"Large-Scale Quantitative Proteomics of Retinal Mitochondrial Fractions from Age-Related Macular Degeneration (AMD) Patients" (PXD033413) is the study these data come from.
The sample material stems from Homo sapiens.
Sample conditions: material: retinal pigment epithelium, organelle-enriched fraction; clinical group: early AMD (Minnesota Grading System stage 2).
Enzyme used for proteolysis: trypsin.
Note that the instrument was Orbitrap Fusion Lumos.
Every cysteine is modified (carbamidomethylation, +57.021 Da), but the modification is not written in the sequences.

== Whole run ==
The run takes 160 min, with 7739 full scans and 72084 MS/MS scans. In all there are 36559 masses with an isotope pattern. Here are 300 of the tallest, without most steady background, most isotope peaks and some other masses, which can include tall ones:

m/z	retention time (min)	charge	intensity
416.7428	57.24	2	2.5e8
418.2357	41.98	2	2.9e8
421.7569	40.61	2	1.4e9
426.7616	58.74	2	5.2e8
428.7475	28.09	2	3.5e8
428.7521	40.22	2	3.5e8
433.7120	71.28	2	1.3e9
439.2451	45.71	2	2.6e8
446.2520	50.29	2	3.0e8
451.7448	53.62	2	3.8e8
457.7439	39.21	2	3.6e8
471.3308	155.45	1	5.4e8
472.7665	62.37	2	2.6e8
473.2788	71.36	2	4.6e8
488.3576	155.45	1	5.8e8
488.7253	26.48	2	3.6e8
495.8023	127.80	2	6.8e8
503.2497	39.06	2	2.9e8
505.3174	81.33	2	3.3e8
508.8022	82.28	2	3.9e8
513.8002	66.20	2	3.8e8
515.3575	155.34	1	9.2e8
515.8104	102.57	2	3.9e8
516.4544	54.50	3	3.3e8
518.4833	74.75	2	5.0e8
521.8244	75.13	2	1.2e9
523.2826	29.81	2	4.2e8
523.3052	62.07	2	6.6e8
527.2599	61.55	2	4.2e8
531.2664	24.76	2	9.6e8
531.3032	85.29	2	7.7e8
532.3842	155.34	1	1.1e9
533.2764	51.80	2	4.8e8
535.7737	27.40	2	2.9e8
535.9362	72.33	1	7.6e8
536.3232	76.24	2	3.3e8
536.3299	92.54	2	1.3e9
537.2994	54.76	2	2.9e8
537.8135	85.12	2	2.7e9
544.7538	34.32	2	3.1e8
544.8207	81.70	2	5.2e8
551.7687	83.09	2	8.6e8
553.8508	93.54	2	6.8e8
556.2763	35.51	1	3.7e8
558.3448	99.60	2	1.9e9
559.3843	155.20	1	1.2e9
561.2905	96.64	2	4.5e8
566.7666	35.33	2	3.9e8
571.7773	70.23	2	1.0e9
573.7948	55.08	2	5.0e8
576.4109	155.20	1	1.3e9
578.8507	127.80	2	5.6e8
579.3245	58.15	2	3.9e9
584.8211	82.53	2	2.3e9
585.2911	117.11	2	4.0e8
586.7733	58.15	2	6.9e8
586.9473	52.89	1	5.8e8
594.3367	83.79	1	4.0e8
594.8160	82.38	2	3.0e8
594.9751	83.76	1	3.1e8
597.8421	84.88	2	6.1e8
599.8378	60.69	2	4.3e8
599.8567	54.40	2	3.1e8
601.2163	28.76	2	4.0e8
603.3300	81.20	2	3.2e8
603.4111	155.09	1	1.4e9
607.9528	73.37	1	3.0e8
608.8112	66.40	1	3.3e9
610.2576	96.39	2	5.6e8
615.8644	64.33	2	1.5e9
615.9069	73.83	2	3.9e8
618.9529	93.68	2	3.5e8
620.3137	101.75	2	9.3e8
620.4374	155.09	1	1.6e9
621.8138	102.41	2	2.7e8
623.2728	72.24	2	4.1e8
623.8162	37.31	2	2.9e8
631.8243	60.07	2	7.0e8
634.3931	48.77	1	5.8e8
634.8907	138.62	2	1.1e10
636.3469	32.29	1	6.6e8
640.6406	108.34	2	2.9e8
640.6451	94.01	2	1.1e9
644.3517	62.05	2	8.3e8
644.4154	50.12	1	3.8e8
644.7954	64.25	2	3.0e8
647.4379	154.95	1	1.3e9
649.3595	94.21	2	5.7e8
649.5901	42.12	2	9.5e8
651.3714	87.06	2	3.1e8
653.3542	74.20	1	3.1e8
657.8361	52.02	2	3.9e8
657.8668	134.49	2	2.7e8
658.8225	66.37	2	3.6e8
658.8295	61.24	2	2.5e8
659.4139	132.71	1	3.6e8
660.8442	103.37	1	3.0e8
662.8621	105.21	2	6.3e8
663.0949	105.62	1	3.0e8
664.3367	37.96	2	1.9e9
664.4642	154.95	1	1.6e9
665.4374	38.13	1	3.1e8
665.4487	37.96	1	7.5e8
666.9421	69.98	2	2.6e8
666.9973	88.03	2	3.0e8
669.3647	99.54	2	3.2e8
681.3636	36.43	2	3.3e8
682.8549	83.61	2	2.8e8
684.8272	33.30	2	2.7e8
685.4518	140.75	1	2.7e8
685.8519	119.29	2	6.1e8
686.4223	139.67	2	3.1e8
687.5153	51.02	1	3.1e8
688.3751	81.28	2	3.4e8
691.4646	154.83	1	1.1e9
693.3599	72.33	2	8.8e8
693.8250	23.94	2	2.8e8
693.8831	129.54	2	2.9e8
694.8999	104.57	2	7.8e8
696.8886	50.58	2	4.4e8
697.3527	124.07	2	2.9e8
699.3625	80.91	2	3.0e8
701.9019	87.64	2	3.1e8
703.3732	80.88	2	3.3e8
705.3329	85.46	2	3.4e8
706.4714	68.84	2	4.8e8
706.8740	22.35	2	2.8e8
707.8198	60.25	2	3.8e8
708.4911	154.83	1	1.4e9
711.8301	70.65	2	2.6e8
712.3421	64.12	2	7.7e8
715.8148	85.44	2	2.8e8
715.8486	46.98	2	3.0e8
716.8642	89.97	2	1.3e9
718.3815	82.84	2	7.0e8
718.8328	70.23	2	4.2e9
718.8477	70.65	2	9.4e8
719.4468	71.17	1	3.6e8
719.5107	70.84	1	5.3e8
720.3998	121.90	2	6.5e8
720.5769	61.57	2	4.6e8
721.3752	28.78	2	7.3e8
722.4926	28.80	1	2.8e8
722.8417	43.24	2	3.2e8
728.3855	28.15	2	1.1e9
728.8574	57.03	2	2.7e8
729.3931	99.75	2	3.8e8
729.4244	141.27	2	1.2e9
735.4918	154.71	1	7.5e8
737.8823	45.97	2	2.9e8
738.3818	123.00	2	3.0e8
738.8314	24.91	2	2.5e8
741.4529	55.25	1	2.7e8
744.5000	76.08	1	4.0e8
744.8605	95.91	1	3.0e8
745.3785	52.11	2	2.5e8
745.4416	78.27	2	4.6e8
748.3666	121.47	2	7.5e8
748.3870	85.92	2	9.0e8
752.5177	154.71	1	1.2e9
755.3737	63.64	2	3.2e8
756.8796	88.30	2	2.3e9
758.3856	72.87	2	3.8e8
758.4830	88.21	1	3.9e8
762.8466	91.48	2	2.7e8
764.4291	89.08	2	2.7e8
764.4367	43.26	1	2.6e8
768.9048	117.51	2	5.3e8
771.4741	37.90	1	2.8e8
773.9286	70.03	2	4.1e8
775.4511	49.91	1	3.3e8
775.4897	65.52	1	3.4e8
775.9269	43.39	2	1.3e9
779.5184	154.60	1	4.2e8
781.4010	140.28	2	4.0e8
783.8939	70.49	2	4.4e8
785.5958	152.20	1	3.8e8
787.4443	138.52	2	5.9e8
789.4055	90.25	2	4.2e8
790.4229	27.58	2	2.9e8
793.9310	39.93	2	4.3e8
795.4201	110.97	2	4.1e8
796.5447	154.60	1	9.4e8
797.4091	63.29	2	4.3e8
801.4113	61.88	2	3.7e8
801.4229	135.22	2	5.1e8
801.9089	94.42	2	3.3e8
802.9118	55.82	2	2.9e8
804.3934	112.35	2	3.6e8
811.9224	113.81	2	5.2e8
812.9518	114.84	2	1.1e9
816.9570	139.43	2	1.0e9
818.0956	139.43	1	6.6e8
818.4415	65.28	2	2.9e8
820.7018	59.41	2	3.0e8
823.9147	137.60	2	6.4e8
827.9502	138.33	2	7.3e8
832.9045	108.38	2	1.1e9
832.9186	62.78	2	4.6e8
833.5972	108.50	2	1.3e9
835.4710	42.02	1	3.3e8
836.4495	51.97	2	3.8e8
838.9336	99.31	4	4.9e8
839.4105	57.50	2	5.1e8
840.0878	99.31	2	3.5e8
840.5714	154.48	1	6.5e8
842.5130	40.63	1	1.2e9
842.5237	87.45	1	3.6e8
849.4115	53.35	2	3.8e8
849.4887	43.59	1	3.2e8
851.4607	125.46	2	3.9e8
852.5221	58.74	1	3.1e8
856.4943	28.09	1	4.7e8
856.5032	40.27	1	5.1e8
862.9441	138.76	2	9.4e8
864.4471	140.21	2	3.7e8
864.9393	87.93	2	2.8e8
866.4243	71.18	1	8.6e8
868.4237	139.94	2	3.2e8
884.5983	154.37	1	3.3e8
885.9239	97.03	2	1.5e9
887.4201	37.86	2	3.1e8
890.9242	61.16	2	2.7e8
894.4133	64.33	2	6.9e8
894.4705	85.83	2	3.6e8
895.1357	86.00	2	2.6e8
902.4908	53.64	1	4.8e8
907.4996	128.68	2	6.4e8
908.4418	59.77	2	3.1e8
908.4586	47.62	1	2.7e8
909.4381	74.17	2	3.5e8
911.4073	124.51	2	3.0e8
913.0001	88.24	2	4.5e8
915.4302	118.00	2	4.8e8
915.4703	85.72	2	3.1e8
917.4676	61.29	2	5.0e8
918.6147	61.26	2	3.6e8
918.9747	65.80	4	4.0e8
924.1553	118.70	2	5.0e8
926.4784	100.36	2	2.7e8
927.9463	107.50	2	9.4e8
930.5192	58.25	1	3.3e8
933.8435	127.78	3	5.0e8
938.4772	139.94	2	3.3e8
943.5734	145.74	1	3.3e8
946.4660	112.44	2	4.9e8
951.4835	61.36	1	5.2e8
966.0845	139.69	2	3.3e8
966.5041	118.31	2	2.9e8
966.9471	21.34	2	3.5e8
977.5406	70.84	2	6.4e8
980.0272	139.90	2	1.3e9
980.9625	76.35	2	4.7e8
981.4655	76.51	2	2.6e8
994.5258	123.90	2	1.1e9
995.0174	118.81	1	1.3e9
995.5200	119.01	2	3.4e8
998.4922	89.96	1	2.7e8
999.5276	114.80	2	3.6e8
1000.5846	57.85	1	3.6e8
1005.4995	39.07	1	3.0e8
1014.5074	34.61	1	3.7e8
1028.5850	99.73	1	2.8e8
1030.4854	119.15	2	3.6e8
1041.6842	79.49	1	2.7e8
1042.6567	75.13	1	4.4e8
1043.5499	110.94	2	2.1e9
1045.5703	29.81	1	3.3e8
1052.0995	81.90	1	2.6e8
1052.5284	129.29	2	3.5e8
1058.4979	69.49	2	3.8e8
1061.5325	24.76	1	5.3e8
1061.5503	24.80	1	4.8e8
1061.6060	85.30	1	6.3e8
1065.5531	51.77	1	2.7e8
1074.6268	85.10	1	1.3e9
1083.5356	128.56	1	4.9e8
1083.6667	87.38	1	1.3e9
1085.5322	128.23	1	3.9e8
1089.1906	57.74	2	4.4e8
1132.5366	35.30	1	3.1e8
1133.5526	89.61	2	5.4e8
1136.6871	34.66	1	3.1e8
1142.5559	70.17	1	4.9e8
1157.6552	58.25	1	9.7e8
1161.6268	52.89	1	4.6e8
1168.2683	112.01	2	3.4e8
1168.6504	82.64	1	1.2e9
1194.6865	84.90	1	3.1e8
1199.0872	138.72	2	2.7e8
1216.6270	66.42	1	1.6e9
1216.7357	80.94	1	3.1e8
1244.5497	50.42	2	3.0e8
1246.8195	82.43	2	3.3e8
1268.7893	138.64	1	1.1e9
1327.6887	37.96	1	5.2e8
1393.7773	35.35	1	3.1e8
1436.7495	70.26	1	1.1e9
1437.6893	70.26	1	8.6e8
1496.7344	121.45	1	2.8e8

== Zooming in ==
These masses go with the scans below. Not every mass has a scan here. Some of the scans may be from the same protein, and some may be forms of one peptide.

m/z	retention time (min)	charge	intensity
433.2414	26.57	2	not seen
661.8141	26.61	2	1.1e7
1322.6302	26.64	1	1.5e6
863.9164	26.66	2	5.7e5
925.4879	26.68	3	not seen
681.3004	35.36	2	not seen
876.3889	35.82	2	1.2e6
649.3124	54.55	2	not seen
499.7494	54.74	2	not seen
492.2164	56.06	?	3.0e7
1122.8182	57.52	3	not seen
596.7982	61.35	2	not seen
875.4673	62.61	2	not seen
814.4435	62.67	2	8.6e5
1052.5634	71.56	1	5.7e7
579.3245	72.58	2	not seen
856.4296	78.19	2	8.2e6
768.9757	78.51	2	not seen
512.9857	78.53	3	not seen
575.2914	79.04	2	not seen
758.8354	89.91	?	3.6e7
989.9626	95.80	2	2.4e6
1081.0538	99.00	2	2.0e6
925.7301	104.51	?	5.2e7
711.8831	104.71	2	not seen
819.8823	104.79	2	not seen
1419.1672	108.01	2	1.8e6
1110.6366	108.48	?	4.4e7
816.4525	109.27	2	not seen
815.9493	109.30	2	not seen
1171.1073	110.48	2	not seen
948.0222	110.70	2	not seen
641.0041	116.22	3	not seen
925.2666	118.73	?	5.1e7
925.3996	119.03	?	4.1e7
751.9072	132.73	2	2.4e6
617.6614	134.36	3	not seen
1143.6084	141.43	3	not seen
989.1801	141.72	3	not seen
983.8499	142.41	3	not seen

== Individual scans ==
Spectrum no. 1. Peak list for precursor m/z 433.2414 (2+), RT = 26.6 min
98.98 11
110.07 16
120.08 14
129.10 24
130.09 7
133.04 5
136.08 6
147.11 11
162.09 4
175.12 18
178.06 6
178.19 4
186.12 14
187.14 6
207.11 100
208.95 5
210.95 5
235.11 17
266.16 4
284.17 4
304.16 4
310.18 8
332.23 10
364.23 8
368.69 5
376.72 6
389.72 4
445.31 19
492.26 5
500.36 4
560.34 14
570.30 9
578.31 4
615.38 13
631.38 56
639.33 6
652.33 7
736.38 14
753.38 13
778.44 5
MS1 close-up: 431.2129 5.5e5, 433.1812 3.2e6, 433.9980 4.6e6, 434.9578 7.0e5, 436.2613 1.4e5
Proposed peptides:
1. SFADIGKK	very high
Source protein: Sodium-driven chloride bicarbonate exchanger (SLC4A10, Q6U841) (or a close relative)
Fragment assignments: y1 147.11, y3 332.23, y4 445.31, y5 560.34, y6 631.38, y7 778.44, y7++ 389.72, b2 235.11, y1-H2O 129.10, y1-NH3 130.09, a2 207.11, int GK 186.12, Imm-F 120.08

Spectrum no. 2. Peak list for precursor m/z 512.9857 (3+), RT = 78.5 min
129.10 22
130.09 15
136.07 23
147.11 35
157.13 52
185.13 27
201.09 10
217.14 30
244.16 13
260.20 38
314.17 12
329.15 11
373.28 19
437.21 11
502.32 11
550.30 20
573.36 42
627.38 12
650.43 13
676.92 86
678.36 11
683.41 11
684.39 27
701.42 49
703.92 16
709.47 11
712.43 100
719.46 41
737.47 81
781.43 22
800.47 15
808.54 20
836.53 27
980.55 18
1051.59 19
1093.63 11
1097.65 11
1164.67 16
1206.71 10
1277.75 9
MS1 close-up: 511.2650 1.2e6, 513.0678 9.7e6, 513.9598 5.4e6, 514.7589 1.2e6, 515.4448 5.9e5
Proposed peptides:
1. LAVRPLSVQAEILK	very high
Source protein: Tyrosine-protein phosphatase non-receptor type 13 (PTPN13, Q12923)
Fragment assignments: y1 147.11, y2 260.20, y3 373.28, y4 502.32, y5 573.36, y6 701.42, y10 1097.65, y11++ 627.38, y12++ 676.92, y13++ 712.43, b2 185.13, b6 650.43, b7 737.47, b8 836.53, b11 1164.67, b12 1277.75, y1-H2O 129.10, y1-NH3 130.09, y6-H2O 683.41, y6-NH3 684.39, y13-NH3++ 703.92, b7-H2O 719.46, a2 157.13, a7 709.47, a8 808.54, int AE 201.09, int AEI 314.17, int QAE 329.15

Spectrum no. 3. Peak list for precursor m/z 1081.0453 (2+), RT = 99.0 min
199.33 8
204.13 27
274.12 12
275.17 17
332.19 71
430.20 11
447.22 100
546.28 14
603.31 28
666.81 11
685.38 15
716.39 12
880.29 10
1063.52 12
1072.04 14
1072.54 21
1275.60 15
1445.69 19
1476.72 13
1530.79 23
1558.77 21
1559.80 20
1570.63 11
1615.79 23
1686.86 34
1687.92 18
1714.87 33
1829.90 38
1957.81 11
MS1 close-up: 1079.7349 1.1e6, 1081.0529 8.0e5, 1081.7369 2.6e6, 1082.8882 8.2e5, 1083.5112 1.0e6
Proposed peptides:
1. LCVGVRPGECFGLLGVN[Deamidated]GAGK	very high
Source protein: Retinal-specific phospholipid-transporting ATPase ABCA4 (ABCA4, P78363)
Fragment assignments: y2 204.13, y3 275.17, y4 332.19, y5 447.22, y6 546.28, y7 603.31, y8 716.39, y15 1476.72, b2 274.12, b6 685.38, b11 1275.60, b12++ 666.81, b13 1445.69, b14 1558.77, b15 1615.79, b16 1714.87, b17 1829.90, y5-NH3 430.20, a14 1530.79, precursor-H2O++ 1072.04, precursor-NH3++ 1072.54

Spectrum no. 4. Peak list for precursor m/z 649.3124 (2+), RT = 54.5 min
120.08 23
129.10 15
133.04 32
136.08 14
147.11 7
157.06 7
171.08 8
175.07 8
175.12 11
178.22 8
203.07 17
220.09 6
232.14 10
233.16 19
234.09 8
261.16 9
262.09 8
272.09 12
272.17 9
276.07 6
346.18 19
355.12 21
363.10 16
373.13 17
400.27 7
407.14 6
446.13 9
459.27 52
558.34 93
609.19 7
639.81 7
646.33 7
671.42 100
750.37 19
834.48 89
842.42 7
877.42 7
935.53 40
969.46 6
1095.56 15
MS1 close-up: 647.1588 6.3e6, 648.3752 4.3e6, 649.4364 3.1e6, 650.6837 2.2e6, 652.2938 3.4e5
Proposed peptides:
1. SDCTYIVLNGR	very high
Source protein: Patatin-like phospholipase domain-containing protein 6 (PNPLA6, Q8IY17)
Fragment assignments: y1 175.12, y2 232.14, y3 346.18, y4 459.27, y5 558.34, y6 671.42, y7 834.48, y8 935.53, y9 1095.56, b2 203.07, b3 363.10, b4-H2O 446.13, a2 175.07, int CT-CO 234.09, int CT 262.09, Imm-C(cam) 133.04, Imm-Y 136.08

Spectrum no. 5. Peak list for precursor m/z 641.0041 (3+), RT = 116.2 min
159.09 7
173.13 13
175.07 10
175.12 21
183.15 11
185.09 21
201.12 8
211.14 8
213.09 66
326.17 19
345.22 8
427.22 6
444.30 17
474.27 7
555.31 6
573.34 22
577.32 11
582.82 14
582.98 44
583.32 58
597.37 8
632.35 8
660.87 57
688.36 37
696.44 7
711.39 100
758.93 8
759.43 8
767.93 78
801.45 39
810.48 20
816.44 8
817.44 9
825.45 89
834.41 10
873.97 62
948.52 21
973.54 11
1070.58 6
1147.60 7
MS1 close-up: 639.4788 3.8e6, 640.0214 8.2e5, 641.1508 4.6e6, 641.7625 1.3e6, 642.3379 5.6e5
Proposed peptides:
1. SSPDLTGVVTIYEDLRR	very high
Source protein: Target of Myb1 membrane trafficking protein (TOM1, O60784)
Fragment assignments: y1 175.12, y3 444.30, y9++ 582.82, y10++ 632.35, y11++ 660.87, y12++ 711.39, y13++ 767.93, y14++ 825.45, y15++ 873.97, y15+++ 582.98, b2 175.07, b11 1070.58, y6-NH3 834.41, y9-NH3 1147.60, y13-H2O++ 758.93, y13-NH3++ 759.43, y14-H2O++ 816.44, int VT-CO 173.13, int SP 185.09, int VT 201.12, int PD 213.09, int PDL 326.17, y15+++ 13C 583.32

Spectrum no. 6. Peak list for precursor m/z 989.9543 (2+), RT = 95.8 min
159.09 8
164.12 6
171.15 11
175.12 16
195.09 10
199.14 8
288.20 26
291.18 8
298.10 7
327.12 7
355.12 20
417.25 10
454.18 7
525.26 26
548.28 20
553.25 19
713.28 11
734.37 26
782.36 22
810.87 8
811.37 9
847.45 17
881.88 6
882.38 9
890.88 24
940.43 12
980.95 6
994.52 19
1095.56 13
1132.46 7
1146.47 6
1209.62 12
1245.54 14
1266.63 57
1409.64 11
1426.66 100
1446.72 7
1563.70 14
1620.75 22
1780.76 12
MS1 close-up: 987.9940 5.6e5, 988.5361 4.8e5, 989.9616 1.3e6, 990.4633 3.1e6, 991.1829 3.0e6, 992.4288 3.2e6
Proposed peptides:
1. VVCGHCGNTFLWMELR	very high
Source protein: Type 2 phosphatidylinositol 4,5-bisphosphate 4-phosphatase (PIP4P2, Q8N4L2)
Fragment assignments: y1 175.12, y2 288.20, y3 417.25, y4 548.28, y5 734.37, y6 847.45, y7 994.52, y8 1095.56, y9 1209.62, y10 1266.63, y11 1426.66, y12 1563.70, y12++ 782.36, y13 1620.75, y13++ 810.87, y14 1780.76, y14++ 890.88, y15++ 940.43, b2 199.14, b5 553.25, b6 713.28, b10 1132.46, b11 1245.54, y11-NH3 1409.64, y14-H2O++ 881.88, y14-NH3++ 882.38, a2 171.15, a5 525.26, precursor-H2O++ 980.95, int GH 195.09, int HC 298.10, int CGH 355.12, int VCGH 454.18, Imm-W 159.09, y13++ 13C 811.37

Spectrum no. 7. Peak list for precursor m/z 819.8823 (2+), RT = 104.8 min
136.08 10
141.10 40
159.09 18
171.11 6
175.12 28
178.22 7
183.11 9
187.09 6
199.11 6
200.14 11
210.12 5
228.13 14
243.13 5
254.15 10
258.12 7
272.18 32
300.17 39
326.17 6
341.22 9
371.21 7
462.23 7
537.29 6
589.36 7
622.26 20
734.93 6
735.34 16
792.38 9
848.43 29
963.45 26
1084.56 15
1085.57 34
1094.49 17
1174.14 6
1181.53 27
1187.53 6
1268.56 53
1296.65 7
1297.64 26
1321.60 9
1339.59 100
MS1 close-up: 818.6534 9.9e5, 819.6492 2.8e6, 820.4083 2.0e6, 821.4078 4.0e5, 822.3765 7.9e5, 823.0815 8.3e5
Proposed peptides:
1. IWASSMDLLCTADR	very high
Source protein: Tyrosine-protein phosphatase non-receptor type 13 (PTPN13, Q12923)
Fragment assignments: y1 175.12, y4 462.23, y5 622.26, y6 735.34, y7 848.43, y8 963.45, y9 1094.49, y10 1181.53, y11 1268.56, y12 1339.59, b2 300.17, b3 371.21, a2 272.18, int WA 258.12, Imm-W 159.09

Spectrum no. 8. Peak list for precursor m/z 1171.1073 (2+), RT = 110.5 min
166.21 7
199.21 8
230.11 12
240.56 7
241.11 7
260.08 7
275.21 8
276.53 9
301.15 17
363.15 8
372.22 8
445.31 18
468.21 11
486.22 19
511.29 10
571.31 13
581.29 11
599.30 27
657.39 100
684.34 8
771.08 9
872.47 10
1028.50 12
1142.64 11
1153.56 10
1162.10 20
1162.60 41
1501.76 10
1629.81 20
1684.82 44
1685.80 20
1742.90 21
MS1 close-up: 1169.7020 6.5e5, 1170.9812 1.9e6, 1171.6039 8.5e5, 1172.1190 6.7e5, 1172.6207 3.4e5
Proposed peptides:
1. ELENIIQETEKELDPDGLKK	high
Source protein: Protein OS-9 (OS9, Q13438)
Fragment assignments: y2 275.21, y4 445.31, y6 657.39, y10 1142.64, y13 1501.76, y14 1629.81, y15 1742.90, b4 486.22, b5 599.30, b14 1684.82, b4-H2O 468.21, b5-H2O 581.29, a5 571.31, precursor-H2O++ 1162.10, precursor-NH3++ 1162.60, int PDGLK 511.29

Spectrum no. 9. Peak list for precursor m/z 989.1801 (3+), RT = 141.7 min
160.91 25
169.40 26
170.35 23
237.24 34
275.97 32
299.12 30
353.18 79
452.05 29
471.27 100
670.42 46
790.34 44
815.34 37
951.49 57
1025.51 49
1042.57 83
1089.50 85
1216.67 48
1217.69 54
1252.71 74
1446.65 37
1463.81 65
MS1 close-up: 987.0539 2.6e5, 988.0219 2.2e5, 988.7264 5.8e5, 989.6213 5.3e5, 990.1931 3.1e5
Proposed peptides:
1. LSTAIALIGCPPLVLLDEPTTGM[Oxidation]DPQAR	low
Source protein: Retinal-specific phospholipid-transporting ATPase ABCA4 (ABCA4, P78363), if the peptide is right
Fragment assignments: y4 471.27, y10 1089.50, y13 1446.65, y27+++ 951.49, b7 670.42, y10-CH4SO 1025.51

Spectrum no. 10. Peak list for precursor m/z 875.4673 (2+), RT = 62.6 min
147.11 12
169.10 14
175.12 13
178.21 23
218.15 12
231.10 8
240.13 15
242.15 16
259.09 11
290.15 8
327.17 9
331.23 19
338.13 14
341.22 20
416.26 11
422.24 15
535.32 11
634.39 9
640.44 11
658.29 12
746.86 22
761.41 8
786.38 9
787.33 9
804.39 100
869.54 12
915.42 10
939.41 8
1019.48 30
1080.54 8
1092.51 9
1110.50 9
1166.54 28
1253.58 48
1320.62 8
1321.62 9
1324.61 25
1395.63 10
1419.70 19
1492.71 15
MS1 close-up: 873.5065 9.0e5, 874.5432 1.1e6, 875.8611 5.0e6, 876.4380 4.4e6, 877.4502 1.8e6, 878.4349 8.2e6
Proposed peptides:
1. IDICNHQGATPLVLAK	high
Source protein: Ankyrin repeat domain-containing protein 46 (ANKRD46, Q86W74)
Fragment assignments: y1 147.11, y2 218.15, y3 331.23, y6 640.44, y9 869.54, y14++ 761.41, b10 1110.50, b12 1320.62, b13 1419.70, b12 13C 1321.62

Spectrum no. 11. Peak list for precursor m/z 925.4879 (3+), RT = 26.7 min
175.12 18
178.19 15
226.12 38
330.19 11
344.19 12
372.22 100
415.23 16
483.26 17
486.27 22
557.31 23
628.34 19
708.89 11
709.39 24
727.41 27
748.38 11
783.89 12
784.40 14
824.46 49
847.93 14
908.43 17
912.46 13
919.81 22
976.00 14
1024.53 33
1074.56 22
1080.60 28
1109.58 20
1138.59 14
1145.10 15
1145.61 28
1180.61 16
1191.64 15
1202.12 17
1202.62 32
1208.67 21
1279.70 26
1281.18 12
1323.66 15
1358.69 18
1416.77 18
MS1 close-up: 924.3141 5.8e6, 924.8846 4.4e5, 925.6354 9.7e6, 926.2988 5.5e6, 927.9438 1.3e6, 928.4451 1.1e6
Proposed peptides:
1. KSGAAAAAVTTETAQHAQGAKPQVQPQK	very high
Source protein: Ferrochelatase, mitochondrial (FECH, P22830)
Fragment assignments: y3 372.22, y7 824.46, y10 1080.60, y11 1208.67, y12 1279.70, y13 1416.77, y13++ 708.89, y21++ 1109.58, y22++ 1145.10, y23++ 1180.61, b4 344.19, b5 415.23, b6 486.27, b7 557.31, b8 628.34, b9 727.41, b15 1358.69, b16++ 748.38, b17++ 783.89, b18++ 847.93, b21++ 976.00, b22++ 1024.53, b25++ 1202.12, y4-NH3 483.26, y11-NH3 1191.64, b9-H2O 709.39, precursor-NH3+++ 919.81, int PQ 226.12, b17++ 13C 784.40, y22++ 13C 1145.61, b25++ 13C 1202.62

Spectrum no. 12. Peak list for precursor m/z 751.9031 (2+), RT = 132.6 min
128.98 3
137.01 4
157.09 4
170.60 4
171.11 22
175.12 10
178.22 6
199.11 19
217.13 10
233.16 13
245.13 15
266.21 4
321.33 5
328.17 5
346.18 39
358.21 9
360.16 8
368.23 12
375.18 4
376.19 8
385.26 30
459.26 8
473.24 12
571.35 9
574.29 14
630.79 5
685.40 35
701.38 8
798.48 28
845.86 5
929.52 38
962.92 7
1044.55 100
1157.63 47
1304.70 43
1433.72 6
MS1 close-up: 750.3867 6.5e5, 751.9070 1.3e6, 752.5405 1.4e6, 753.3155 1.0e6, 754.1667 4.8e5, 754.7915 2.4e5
Proposed peptides:
1. TPFIDMINSVPLR	very high
Source protein: Non-lysosomal glucosylceramidase (GBA2, Q9HCG7)
Fragment assignments: y1 175.12, y3 385.26, y5 571.35, y6 685.40, y7 798.48, y8 929.52, y9 1044.55, y10 1157.63, y11 1304.70, y12++ 701.38, b2 199.11, b3 346.18, b4 459.26, b5 574.29, y3-NH3 368.23, b3-H2O 328.17, a2 171.11, int PF-CO 217.13, int PF 245.13, int PFI 358.21, int IDM 360.16, int FID 376.19, int PFID 473.24

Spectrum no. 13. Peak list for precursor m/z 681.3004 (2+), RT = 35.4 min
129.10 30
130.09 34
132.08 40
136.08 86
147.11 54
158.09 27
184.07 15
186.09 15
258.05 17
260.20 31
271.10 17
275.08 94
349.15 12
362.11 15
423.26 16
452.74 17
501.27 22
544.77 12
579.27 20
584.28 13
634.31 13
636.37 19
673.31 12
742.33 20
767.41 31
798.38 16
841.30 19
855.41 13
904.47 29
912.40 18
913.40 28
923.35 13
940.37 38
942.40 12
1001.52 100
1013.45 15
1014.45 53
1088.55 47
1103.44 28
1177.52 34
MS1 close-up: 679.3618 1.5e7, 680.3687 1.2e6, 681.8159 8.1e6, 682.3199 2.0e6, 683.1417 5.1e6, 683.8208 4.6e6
Proposed peptides:
1. NAYTDYSDSVAR	high
Source protein: Transmembrane anterior posterior transformation protein 1 homolog (TAPT1, Q6NXT6)
Fragment assignments: y6 634.31, y8 912.40, y9 1013.45, b2 186.09, b3 349.15, a2 158.09, Imm-Y 136.08
Probable co-eluting peptide: NCSPHMNVYLK, charge 2, m/z 681.82; its peaks: y1 147.11, y2 260.20, b2 275.08, b3 362.11, y3 423.26, y5 636.37, y6 767.41, b7 841.30, y7 904.47, b8 940.37, y8 1001.52, y9 1088.55, b9 1103.44

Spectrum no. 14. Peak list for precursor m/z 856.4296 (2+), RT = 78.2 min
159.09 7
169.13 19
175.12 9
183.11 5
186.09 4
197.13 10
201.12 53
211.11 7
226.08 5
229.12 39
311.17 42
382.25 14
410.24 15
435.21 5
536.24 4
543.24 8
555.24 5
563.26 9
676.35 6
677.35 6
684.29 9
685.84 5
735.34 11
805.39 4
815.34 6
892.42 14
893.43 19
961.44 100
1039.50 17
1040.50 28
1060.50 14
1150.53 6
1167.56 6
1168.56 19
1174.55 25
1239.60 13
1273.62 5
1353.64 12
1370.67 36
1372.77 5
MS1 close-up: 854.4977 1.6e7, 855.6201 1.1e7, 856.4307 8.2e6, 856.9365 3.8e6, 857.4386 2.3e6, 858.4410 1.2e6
Proposed peptides:
1. EVIPVNVPEAQEEMK	very high
Source protein: Bifunctional glutamate/proline--tRNA ligase (EPRS1, P07814)
Fragment assignments: y4 536.24, y6 735.34, y8 961.44, y9 1060.50, y10 1174.55, y11 1273.62, y12 1370.67, y12++ 685.84, b2 229.12, y12-NH3 1353.64, b2-H2O 211.11, a2 201.12, int PV-CO 169.13, int PV 197.13, int PVN 311.17, int PVNV 410.24, int PEAQE 555.24, int PEAQEE 684.29
Probable co-eluting peptide: DLENAQFSEIQMER, charge 2, m/z 855.39; its peaks: y1 175.12, y3 435.21, b5 543.24, y4 563.26, y5 676.35, y6 805.39, y7 892.42, y8 1039.50, y9 1167.56

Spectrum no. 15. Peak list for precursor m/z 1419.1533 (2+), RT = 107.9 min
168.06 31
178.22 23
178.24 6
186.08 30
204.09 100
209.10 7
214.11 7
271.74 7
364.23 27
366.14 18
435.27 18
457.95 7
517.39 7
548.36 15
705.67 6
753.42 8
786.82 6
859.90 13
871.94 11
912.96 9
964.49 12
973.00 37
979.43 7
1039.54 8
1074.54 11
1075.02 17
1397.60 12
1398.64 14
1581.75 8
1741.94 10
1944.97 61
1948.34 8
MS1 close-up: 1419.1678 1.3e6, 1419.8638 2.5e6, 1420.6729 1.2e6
Proposed peptides:
1. LLHALGGDDFLGMLN[Glycan:HexNAc3Hex3]R	high
Source protein: Prenylcysteine oxidase 1 (PCYOX1, Q9UHG3)
Fragment assignments: b3 364.23, b4 435.27, b5 548.36, b10 1039.54, HexNAc-2H2O oxonium 168.06, HexNAc-H2O oxonium 186.08, HexNAc oxonium 204.09, HexHexNAc oxonium 366.14, Y1++ 973.00, Y2++ 1074.54, Y0 1741.94, Y1 1944.97, int HA 209.10

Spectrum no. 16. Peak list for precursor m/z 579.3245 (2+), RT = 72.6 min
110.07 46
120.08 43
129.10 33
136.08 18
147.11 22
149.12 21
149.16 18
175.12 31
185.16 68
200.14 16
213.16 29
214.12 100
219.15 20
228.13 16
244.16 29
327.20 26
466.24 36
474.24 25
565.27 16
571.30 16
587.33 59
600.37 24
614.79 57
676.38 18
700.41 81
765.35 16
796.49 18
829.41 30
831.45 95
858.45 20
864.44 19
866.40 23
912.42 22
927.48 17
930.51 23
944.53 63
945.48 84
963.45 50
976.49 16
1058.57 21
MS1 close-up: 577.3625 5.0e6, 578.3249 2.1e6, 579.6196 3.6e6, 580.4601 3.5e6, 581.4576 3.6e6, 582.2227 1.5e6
Proposed peptides:
1. VNIMLLNGQR	very high
Source protein: Tyrosine-protein phosphatase non-receptor type 13 (PTPN13, Q12923)
Fragment assignments: y1 175.12, y4 474.24, y5 587.33, y6 700.41, y7 831.45, y8 944.53, y9 1058.57, b2 214.12, b3 327.20
Probable co-eluting peptide: HGGTIPIVPTAEFQDR, charge 3, m/z 579.97; its peaks: b5 466.24, y4 565.27, b7 676.38, y6 765.35, y7 866.40, y8 963.45

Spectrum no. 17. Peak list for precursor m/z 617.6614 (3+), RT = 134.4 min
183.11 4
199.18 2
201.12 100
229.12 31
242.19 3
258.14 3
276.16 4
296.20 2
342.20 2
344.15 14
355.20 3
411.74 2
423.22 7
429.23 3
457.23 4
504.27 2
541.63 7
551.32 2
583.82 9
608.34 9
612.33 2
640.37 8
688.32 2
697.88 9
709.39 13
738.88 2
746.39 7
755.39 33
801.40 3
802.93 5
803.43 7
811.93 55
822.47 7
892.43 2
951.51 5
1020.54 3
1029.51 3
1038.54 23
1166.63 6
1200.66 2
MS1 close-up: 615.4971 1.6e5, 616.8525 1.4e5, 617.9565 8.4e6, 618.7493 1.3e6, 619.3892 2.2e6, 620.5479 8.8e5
Proposed peptides:
1. DLLDDLKSELTGKFEK	very high
Source protein: Annexin A5 (ANXA5, P08758)
Fragment assignments: y2 276.16, y3 423.22, y4 551.32, y5 608.34, y6 709.39, y6++ 355.20, y7 822.47, y7++ 411.74, y8 951.51, y9 1038.54, y10 1166.63, y10++ 583.82, y11++ 640.37, y12++ 697.88, y13++ 755.39, y14++ 811.93, y14+++ 541.63, b2 229.12, b3 342.20, b4 457.23, b9 1029.51, y2-H2O 258.14, y9-H2O 1020.54, y13-H2O++ 746.39, y14-H2O++ 802.93, y14-NH3++ 803.43, a2 201.12, a4 429.23, int LK 242.19, int LDD 344.15

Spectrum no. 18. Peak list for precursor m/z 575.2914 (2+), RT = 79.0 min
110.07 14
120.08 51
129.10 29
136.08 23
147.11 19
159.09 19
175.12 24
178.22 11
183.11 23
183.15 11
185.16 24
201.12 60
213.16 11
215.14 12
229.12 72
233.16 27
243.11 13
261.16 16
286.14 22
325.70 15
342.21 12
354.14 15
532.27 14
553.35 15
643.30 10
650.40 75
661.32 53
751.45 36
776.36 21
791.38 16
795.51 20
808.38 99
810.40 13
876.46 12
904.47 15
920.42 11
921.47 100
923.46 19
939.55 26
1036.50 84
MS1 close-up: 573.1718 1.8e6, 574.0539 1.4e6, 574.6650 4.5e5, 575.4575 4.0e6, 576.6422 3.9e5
Proposed peptides:
1. IDLFEREEV	very high
Source protein: Prenylcysteine oxidase 1 (PCYOX1, Q9UHG3)
Fragment assignments: y4 532.27, y5 661.32, y6 808.38, y7 921.47, y8 1036.50, b2 229.12, b3 342.21, y5-H2O 643.30, a2 201.12, int LF-CO 233.16, int LF 261.16, Imm-F 120.08

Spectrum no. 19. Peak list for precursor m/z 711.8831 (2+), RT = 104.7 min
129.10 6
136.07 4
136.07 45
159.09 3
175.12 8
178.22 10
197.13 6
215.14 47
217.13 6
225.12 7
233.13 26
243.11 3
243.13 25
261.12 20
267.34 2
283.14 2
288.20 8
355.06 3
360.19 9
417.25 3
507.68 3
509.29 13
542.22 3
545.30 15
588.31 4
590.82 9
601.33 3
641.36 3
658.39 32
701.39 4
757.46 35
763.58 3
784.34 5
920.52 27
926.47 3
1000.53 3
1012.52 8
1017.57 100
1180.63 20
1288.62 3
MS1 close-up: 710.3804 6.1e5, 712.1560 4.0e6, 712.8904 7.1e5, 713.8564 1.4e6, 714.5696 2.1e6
Proposed peptides:
1. EIYPYVIQELR	very high
Source protein: Cytochrome c oxidase subunit 5A, mitochondrial (COX5A, P20674)
Fragment assignments: y1 175.12, y2 288.20, y3 417.25, y4 545.30, y5 658.39, y6 757.46, y7 920.52, y8 1017.57, y8++ 509.29, y9 1180.63, y9++ 590.82, b2 243.13, y5-NH3 641.36, b2-H2O 225.12, a2 215.14, int YP-CO 233.13, int YP 261.12, int PYV 360.19, int PYVIQ 601.33, Imm-Y 136.07

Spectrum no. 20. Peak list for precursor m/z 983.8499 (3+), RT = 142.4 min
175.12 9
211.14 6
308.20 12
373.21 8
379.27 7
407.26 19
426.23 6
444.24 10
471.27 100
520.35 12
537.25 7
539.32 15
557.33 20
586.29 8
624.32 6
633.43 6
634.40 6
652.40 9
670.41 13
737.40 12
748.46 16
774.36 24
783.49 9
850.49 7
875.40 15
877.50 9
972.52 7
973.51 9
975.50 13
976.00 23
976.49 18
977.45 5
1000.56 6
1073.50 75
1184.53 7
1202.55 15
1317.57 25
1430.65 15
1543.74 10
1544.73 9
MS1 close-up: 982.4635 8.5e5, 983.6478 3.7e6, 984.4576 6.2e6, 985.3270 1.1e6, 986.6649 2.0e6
Proposed peptides:
1. LSTAIALIGCPPLVLLDEPTTGMDPQAR	high
Source protein: Retinal-specific phospholipid-transporting ATPase ABCA4 (ABCA4, P78363)
Fragment assignments: y1 175.12, y4 471.27, y5 586.29, y7 774.36, y8 875.40, y10 1073.50, y10++ 537.25, y11 1202.55, y12 1317.57, y13 1430.65, y14 1543.74, y18++ 975.50, b4 373.21, b6 557.33, b7 670.41, b8 783.49, b10 1000.56, y11-H2O 1184.53, b6-H2O 539.32, b7-H2O 652.40, int PL 211.14, int PPL 308.20, int PPLV 407.26, int PPLVL 520.35, int PPLVLL 633.43, y18++ 13C 976.00

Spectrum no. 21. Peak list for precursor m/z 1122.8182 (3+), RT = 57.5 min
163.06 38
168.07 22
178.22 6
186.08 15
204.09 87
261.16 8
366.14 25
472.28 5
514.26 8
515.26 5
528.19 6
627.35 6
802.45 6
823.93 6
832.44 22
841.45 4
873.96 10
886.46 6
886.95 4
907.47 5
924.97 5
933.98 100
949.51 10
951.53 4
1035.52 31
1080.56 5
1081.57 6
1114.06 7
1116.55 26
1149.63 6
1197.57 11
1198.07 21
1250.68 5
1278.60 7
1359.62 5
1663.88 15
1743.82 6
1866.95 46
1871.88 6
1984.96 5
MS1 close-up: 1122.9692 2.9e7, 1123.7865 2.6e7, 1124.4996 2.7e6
Proposed peptides:
1. GELN[Glycan:HexNAc2Hex8]TSIFSSRPIDK	high
Source protein: Prenylcysteine oxidase 1 (PCYOX1, Q9UHG3)
Fragment assignments: y4 472.28, y7 802.45, y8 949.51, y10 1149.63, y11 1250.68, HexNAc-2H2O oxonium 168.07, HexNAc-H2O oxonium 186.08, HexNAc oxonium 204.09, HexHexNAc oxonium 366.14, Hex2HexNAc oxonium 528.19, Y0++ 832.44, Y1++ 933.98, Y2++ 1035.52, Y3++ 1116.55, Y4++ 1197.57, Y5++ 1278.60, Y0 1663.88, Y1 1866.95, Y4++ 13C 1198.07

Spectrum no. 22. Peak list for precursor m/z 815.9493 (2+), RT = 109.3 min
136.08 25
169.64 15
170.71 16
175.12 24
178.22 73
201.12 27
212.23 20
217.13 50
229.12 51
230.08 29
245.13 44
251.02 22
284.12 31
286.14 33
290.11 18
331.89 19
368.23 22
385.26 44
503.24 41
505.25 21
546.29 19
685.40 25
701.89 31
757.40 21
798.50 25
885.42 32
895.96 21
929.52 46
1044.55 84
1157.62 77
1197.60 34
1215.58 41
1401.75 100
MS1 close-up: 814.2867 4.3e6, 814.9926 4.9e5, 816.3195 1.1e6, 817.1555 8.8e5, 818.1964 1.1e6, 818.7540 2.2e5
Relative to scan 12, this peptide measures about 128.09 Da heavier. The peaks in common include that scan's y1, y3, y6, y7, y8, y9 and y10.
Proposed peptides:
1. KTPFIDMINSVPLR	very high
Source protein: Non-lysosomal glucosylceramidase (GBA2, Q9HCG7)
Fragment assignments: y1 175.12, y3 385.26, y6 685.40, y7 798.50, y8 929.52, y9 1044.55, y10 1157.62, y12 1401.75, y3-NH3 368.23

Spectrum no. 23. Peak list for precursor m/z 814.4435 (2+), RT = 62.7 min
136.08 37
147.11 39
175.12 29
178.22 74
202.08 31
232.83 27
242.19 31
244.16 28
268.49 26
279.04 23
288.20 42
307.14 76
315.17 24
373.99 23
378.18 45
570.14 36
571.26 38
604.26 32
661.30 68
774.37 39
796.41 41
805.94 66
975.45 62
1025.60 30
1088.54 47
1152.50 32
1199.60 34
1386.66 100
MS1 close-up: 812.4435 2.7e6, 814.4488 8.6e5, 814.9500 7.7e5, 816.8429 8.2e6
Proposed peptides:
1. KLGLQLNSLGPEACK	very high
Source protein: NLR family member X1 (NLRX1, Q86UT6)
Fragment assignments: y1 147.11, y2 307.14, y3 378.18, y6 661.30, y7 774.37, y9 975.45, y10 1088.54, b2 242.19, precursor-NH3++ 805.94, int NS 202.08, int LNS 315.17

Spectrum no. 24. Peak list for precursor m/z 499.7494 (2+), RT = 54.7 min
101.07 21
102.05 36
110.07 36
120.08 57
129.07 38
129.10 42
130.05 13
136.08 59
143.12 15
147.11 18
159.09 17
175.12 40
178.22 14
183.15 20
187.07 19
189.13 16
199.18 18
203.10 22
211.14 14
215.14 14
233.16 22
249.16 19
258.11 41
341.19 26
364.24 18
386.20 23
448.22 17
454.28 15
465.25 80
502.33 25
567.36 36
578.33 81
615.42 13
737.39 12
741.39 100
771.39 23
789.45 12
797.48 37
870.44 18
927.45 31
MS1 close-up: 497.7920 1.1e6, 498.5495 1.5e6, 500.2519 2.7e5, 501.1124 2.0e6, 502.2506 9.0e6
Proposed peptides:
1. AGEYIFE[Methyl]R	moderate
2. AGEYIFER[Methyl]	very low
These differ only in where the modification sits.
Source protein: Methylmalonate-semialdehyde/malonate-semialdehyde dehydrogenase [acylating], mitochondrial (ALDH6A1, Q02252)
Fragment assignments for the leading candidate: y1 175.12, y3 465.25, y4 578.33, y5 741.39, y6 870.44, y7 927.45, b2 129.07, b3 258.11, y3-NH3 448.22, a2 101.07, int GE 187.07, Imm-E 102.05, Imm-F 120.08, Imm-Y 136.08

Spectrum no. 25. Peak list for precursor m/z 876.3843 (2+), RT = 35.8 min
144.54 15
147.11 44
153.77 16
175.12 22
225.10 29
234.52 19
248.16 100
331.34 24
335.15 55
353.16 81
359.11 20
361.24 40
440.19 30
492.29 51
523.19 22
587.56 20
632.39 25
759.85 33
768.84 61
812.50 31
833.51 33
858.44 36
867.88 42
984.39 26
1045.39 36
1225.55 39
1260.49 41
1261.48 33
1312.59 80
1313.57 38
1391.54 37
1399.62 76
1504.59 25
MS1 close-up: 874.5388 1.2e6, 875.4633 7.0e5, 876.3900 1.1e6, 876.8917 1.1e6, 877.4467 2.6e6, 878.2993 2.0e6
Proposed peptides:
1. SQHSSGNGNDFEMITK	very high
Source protein: Translocation protein SEC62 (SEC62, Q99442)
Fragment assignments: y1 147.11, y2 248.16, y3 361.24, y4 492.29, y11 1225.55, y12 1312.59, y13 1399.62, y14++ 768.84, b3 353.16, b4 440.19, b12 1260.49, b13 1391.54, y14-H2O++ 759.85, b3-H2O 335.15, precursor-NH3++ 867.88, int HS 225.10

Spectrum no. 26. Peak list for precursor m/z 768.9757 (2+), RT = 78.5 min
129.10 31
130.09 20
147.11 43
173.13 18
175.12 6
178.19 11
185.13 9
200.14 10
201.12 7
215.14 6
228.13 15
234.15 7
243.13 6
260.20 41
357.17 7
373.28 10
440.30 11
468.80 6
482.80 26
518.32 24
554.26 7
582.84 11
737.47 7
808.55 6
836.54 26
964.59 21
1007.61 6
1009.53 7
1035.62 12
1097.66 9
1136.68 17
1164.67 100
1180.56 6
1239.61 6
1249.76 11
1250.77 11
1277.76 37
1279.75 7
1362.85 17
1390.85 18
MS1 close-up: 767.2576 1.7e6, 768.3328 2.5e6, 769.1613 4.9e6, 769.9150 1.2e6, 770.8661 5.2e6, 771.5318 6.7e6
Same neutral mass as scan 2, at another charge and at about the same time. Recurring here: that scan's b7, b8, b11, b12, y1, y2, y3 and y10.
Proposed peptides:
1. LAVRPLSVQAEILK	very high
Source protein: Tyrosine-protein phosphatase non-receptor type 13 (PTPN13, Q12923)
Fragment assignments: y1 147.11, y2 260.20, y3 373.28, y10 1097.66, b2 185.13, b4 440.30, b7 737.47, b8 836.54, b9 964.59, b9++ 482.80, b10 1035.62, b10++ 518.32, b11 1164.67, b11++ 582.84, b12 1277.76, b13 1390.85, y1-H2O 129.10, y1-NH3 130.09, a11 1136.68, a12 1249.76, a13 1362.85, int LS-CO 173.13, int VQ-CO 200.14, int LS 201.12, int EI-CO 215.14, int VQ 228.13, int EI 243.13, a12 13C 1250.77

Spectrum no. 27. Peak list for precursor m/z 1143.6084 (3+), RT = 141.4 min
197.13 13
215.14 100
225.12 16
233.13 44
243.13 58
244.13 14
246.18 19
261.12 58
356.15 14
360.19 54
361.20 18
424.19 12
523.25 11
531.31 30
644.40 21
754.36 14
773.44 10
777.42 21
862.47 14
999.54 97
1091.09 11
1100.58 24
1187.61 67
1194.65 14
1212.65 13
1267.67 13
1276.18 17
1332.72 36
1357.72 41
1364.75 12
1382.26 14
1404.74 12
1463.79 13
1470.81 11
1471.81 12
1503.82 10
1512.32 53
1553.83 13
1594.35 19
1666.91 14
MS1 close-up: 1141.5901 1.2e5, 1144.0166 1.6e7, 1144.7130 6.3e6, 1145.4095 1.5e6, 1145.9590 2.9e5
Proposed peptides:
1. EIYPYVIQELRPTLNELGISTPEELGLDKV	very high
Source protein: Cytochrome c oxidase subunit 5A, mitochondrial (COX5A, P20674)
Fragment assignments: y2 246.18, y5 531.31, y6 644.40, y7 773.44, y9 999.54, y10 1100.58, y11 1187.61, y13 1357.72, y14 1470.81, y20++ 1091.09, y23++ 1276.18, y24++ 1332.72, y25++ 1382.26, y26++ 1463.79, y27++ 1512.32, b2 243.13, b11 1404.74, y23-NH3++ 1267.67, b2-H2O 225.12, a2 215.14, int YP-CO 233.13, int YP 261.12, int PEE 356.15, int PYV 360.19, int YPY 424.19, int YPYV 523.25, y14 13C 1471.81

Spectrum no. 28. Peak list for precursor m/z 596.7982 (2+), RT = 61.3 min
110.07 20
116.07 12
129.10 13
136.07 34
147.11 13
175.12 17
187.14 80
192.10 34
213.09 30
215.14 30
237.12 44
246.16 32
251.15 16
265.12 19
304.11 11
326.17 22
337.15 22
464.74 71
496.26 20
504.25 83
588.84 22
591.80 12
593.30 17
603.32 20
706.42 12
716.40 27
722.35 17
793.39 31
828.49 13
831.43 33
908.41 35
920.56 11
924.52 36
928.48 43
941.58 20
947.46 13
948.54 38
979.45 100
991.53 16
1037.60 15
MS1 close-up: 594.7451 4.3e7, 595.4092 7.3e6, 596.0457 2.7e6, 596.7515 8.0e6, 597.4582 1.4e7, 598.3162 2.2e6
Proposed peptides:
1. YTPDIVPMEK	very high
Source protein: GATOR2 complex protein MIOS (MIOS, Q9NXC5)
Fragment assignments: y1 147.11, y4 504.25, y5 603.32, y6 716.40, y7 831.43, y8 928.48, y8++ 464.74, b2 265.12, y1-H2O 129.10, a2 237.12, int PDI 326.17, Imm-Y 136.07

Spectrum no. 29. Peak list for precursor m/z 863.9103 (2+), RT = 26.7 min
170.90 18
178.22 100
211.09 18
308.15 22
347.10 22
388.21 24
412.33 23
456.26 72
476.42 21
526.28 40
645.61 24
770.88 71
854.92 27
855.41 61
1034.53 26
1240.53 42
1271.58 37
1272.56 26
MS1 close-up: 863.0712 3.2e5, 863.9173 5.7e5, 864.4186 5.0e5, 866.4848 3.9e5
Proposed peptides:
1. ADCISEPVNREPPSR	high
Source protein: Glycerol-3-phosphate dehydrogenase, mitochondrial (GPD2, P43304)
Fragment assignments: y4 456.26, y9++ 526.28, y13++ 770.88, b3 347.10, b11 1271.58, y9-NH3 1034.53, precursor-H2O++ 854.92, precursor-NH3++ 855.41

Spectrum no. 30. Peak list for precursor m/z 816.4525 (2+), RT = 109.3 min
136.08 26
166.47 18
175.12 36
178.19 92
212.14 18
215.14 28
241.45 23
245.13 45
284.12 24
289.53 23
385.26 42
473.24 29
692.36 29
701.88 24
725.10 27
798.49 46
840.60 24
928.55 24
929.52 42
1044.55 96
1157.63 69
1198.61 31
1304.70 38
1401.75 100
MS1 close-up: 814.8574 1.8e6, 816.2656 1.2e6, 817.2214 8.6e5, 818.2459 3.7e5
Proposed peptides:
1. KTPFIDMINSVPLR isolated at M+1	very high
Source protein: Non-lysosomal glucosylceramidase (GBA2, Q9HCG7)
Fragment assignments: y1 175.12, y3 385.26, y7 798.49, y8 929.52, y9 1044.55, y10 1157.63, y11 1304.70, y12 1401.75, y12-H2O++ 692.36, b2-H2O 212.14, int PF 245.13, int PFID 473.24

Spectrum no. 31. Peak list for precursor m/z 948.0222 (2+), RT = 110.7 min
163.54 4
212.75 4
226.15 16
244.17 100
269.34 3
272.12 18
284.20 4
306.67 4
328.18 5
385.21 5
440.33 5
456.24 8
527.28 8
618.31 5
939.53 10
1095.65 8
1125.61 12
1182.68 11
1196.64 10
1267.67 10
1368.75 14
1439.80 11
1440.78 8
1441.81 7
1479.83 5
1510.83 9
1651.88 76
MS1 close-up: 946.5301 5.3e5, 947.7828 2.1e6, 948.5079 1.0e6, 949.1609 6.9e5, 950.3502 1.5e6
Proposed peptides:
1. GDVLAAWSGIRPLVTDPK	high
Source protein: Glycerol-3-phosphate dehydrogenase, mitochondrial (GPD2, P43304)
Fragment assignments: y2 244.17, y10 1095.65, y11 1182.68, y12 1368.75, y13 1439.80, y14 1510.83, b3 272.12, b4 385.21, b5 456.24, b6 527.28, b16 1651.88, y2-H2O 226.15, int VLA 284.20, int DVL 328.18

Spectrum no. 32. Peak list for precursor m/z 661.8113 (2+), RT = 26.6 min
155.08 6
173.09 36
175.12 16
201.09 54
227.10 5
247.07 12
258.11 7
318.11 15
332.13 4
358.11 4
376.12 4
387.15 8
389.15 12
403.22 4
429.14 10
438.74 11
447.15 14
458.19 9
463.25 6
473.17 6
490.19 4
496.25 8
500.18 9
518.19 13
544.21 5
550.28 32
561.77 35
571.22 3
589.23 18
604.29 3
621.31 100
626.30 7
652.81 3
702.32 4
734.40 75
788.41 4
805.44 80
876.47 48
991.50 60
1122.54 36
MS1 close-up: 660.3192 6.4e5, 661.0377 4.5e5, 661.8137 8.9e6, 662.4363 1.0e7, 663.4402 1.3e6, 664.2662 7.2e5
Proposed peptides:
1. AEMDAAIASCKR	very high
Source protein: Methylmalonate-semialdehyde/malonate-semialdehyde dehydrogenase [acylating], mitochondrial (ALDH6A1, Q02252)
Fragment assignments: y1 175.12, y3 463.25, y4 550.28, y5 621.31, y6 734.40, y7 805.44, y7++ 403.22, y8 876.47, y8++ 438.74, y9 991.50, y9++ 496.25, y10 1122.54, y10++ 561.77, y11++ 626.30, b2 201.09, b3 332.13, b4 447.15, b5 518.19, b6 589.23, b7 702.32, y5-NH3 604.29, y7-NH3 788.41, b4-H2O 429.14, b5-H2O 500.18, b6-H2O 571.22, a2 173.09, a5 490.19, precursor-H2O++ 652.81, int MD 247.07, int DAA 258.11, int MDA 318.11, int EMD-H2O 358.11, int EMD 376.12, int MDAA 389.15

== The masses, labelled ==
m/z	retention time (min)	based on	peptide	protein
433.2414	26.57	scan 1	SFADIGKK	SLC4A10 (or a close relative)
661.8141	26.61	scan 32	AEMDAAIASCKR	ALDH6A1
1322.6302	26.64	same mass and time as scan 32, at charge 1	AEMDAAIASCKR	ALDH6A1
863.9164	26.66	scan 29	ADCISEPVNREPPSR	GPD2
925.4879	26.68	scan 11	KSGAAAAAVTTETAQHAQGAKPQVQPQK	FECH
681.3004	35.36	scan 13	NAYTDYSDSVAR	TAPT1
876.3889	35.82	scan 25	SQHSSGNGNDFEMITK	SEC62
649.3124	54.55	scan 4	SDCTYIVLNGR	PNPLA6
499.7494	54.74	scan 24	AGEYIFE[Methyl]R (site uncertain)	ALDH6A1
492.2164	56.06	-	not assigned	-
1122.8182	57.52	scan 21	GELN[Glycan:HexNAc2Hex8]TSIFSSRPIDK	PCYOX1
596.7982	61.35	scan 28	YTPDIVPMEK	MIOS
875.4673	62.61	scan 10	IDICNHQGATPLVLAK	ANKRD46
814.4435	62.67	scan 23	KLGLQLNSLGPEACK	NLRX1
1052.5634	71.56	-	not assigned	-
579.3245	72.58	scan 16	VNIMLLNGQR	PTPN13
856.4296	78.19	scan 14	EVIPVNVPEAQEEMK	EPRS1
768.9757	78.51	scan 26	LAVRPLSVQAEILK	PTPN13
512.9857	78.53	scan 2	LAVRPLSVQAEILK	PTPN13
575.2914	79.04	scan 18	IDLFEREEV	PCYOX1
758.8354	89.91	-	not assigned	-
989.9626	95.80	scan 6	VVCGHCGNTFLWMELR	PIP4P2
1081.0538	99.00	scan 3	LCVGVRPGECFGLLGVN[Deamidated]GAGK	ABCA4
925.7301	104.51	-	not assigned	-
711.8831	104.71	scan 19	EIYPYVIQELR	COX5A
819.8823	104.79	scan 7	IWASSMDLLCTADR	PTPN13
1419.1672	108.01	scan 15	LLHALGGDDFLGMLN[Glycan:HexNAc3Hex3]R	PCYOX1
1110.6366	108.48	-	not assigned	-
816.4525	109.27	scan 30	KTPFIDMINSVPLR isolated at M+1	GBA2
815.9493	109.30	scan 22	KTPFIDMINSVPLR	GBA2
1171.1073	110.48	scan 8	ELENIIQETEKELDPDGLKK	OS9
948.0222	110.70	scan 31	GDVLAAWSGIRPLVTDPK	GPD2
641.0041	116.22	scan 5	SSPDLTGVVTIYEDLRR	TOM1
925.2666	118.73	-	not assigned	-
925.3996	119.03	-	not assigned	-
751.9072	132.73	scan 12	TPFIDMINSVPLR	GBA2
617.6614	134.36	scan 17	DLLDDLKSELTGKFEK	ANXA5
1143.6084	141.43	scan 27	EIYPYVIQELRPTLNELGISTPEELGLDKV	COX5A
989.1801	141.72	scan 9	LSTAIALIGCPPLVLLDEPTTGM[Oxidation]DPQAR (uncertain)	ABCA4, if the peptide is right
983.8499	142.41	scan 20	LSTAIALIGCPPLVLLDEPTTGMDPQAR	ABCA4

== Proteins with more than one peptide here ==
- Scans 2, 7, 16 and 26: 3 peptides of Tyrosine-protein phosphatase non-receptor type 13 (PTPN13, Q12923). These scans cover residues 298-311, 574-583 and 920-933 of its 2485 residues.
- Scans 3 and 20: 2 peptides of Retinal-specific phospholipid-transporting ATPase ABCA4 (ABCA4, P78363). These scans cover residues 1958-1978 and 2079-2106 of its 2273 residues. Scan 9 may belong here too.
- Scans 12, 22 and 30: 2 peptides of Non-lysosomal glucosylceramidase (GBA2, Q9HCG7). These scans cover residues 134-147 of its 927 residues.
- Scans 15, 18 and 21: 3 peptides of Prenylcysteine oxidase 1 (PCYOX1, Q9UHG3). These scans cover residues 63-71, 182-197 and 350-364 of its 505 residues.
- Scans 19 and 27: 2 peptides of Cytochrome c oxidase subunit 5A, mitochondrial (COX5A, P20674). These scans cover residues 121-150 of its 150 residues.
- Scans 24 and 32: 2 peptides of Methylmalonate-semialdehyde/malonate-semialdehyde dehydrogenase [acylating], mitochondrial (ALDH6A1, Q02252). These scans cover residues 77-88 and 265-272 of its 535 residues.
- Scans 29 and 31: 2 peptides of Glycerol-3-phosphate dehydrogenase, mitochondrial (GPD2, P43304). These scans cover residues 43-57 and 392-409 of its 727 residues.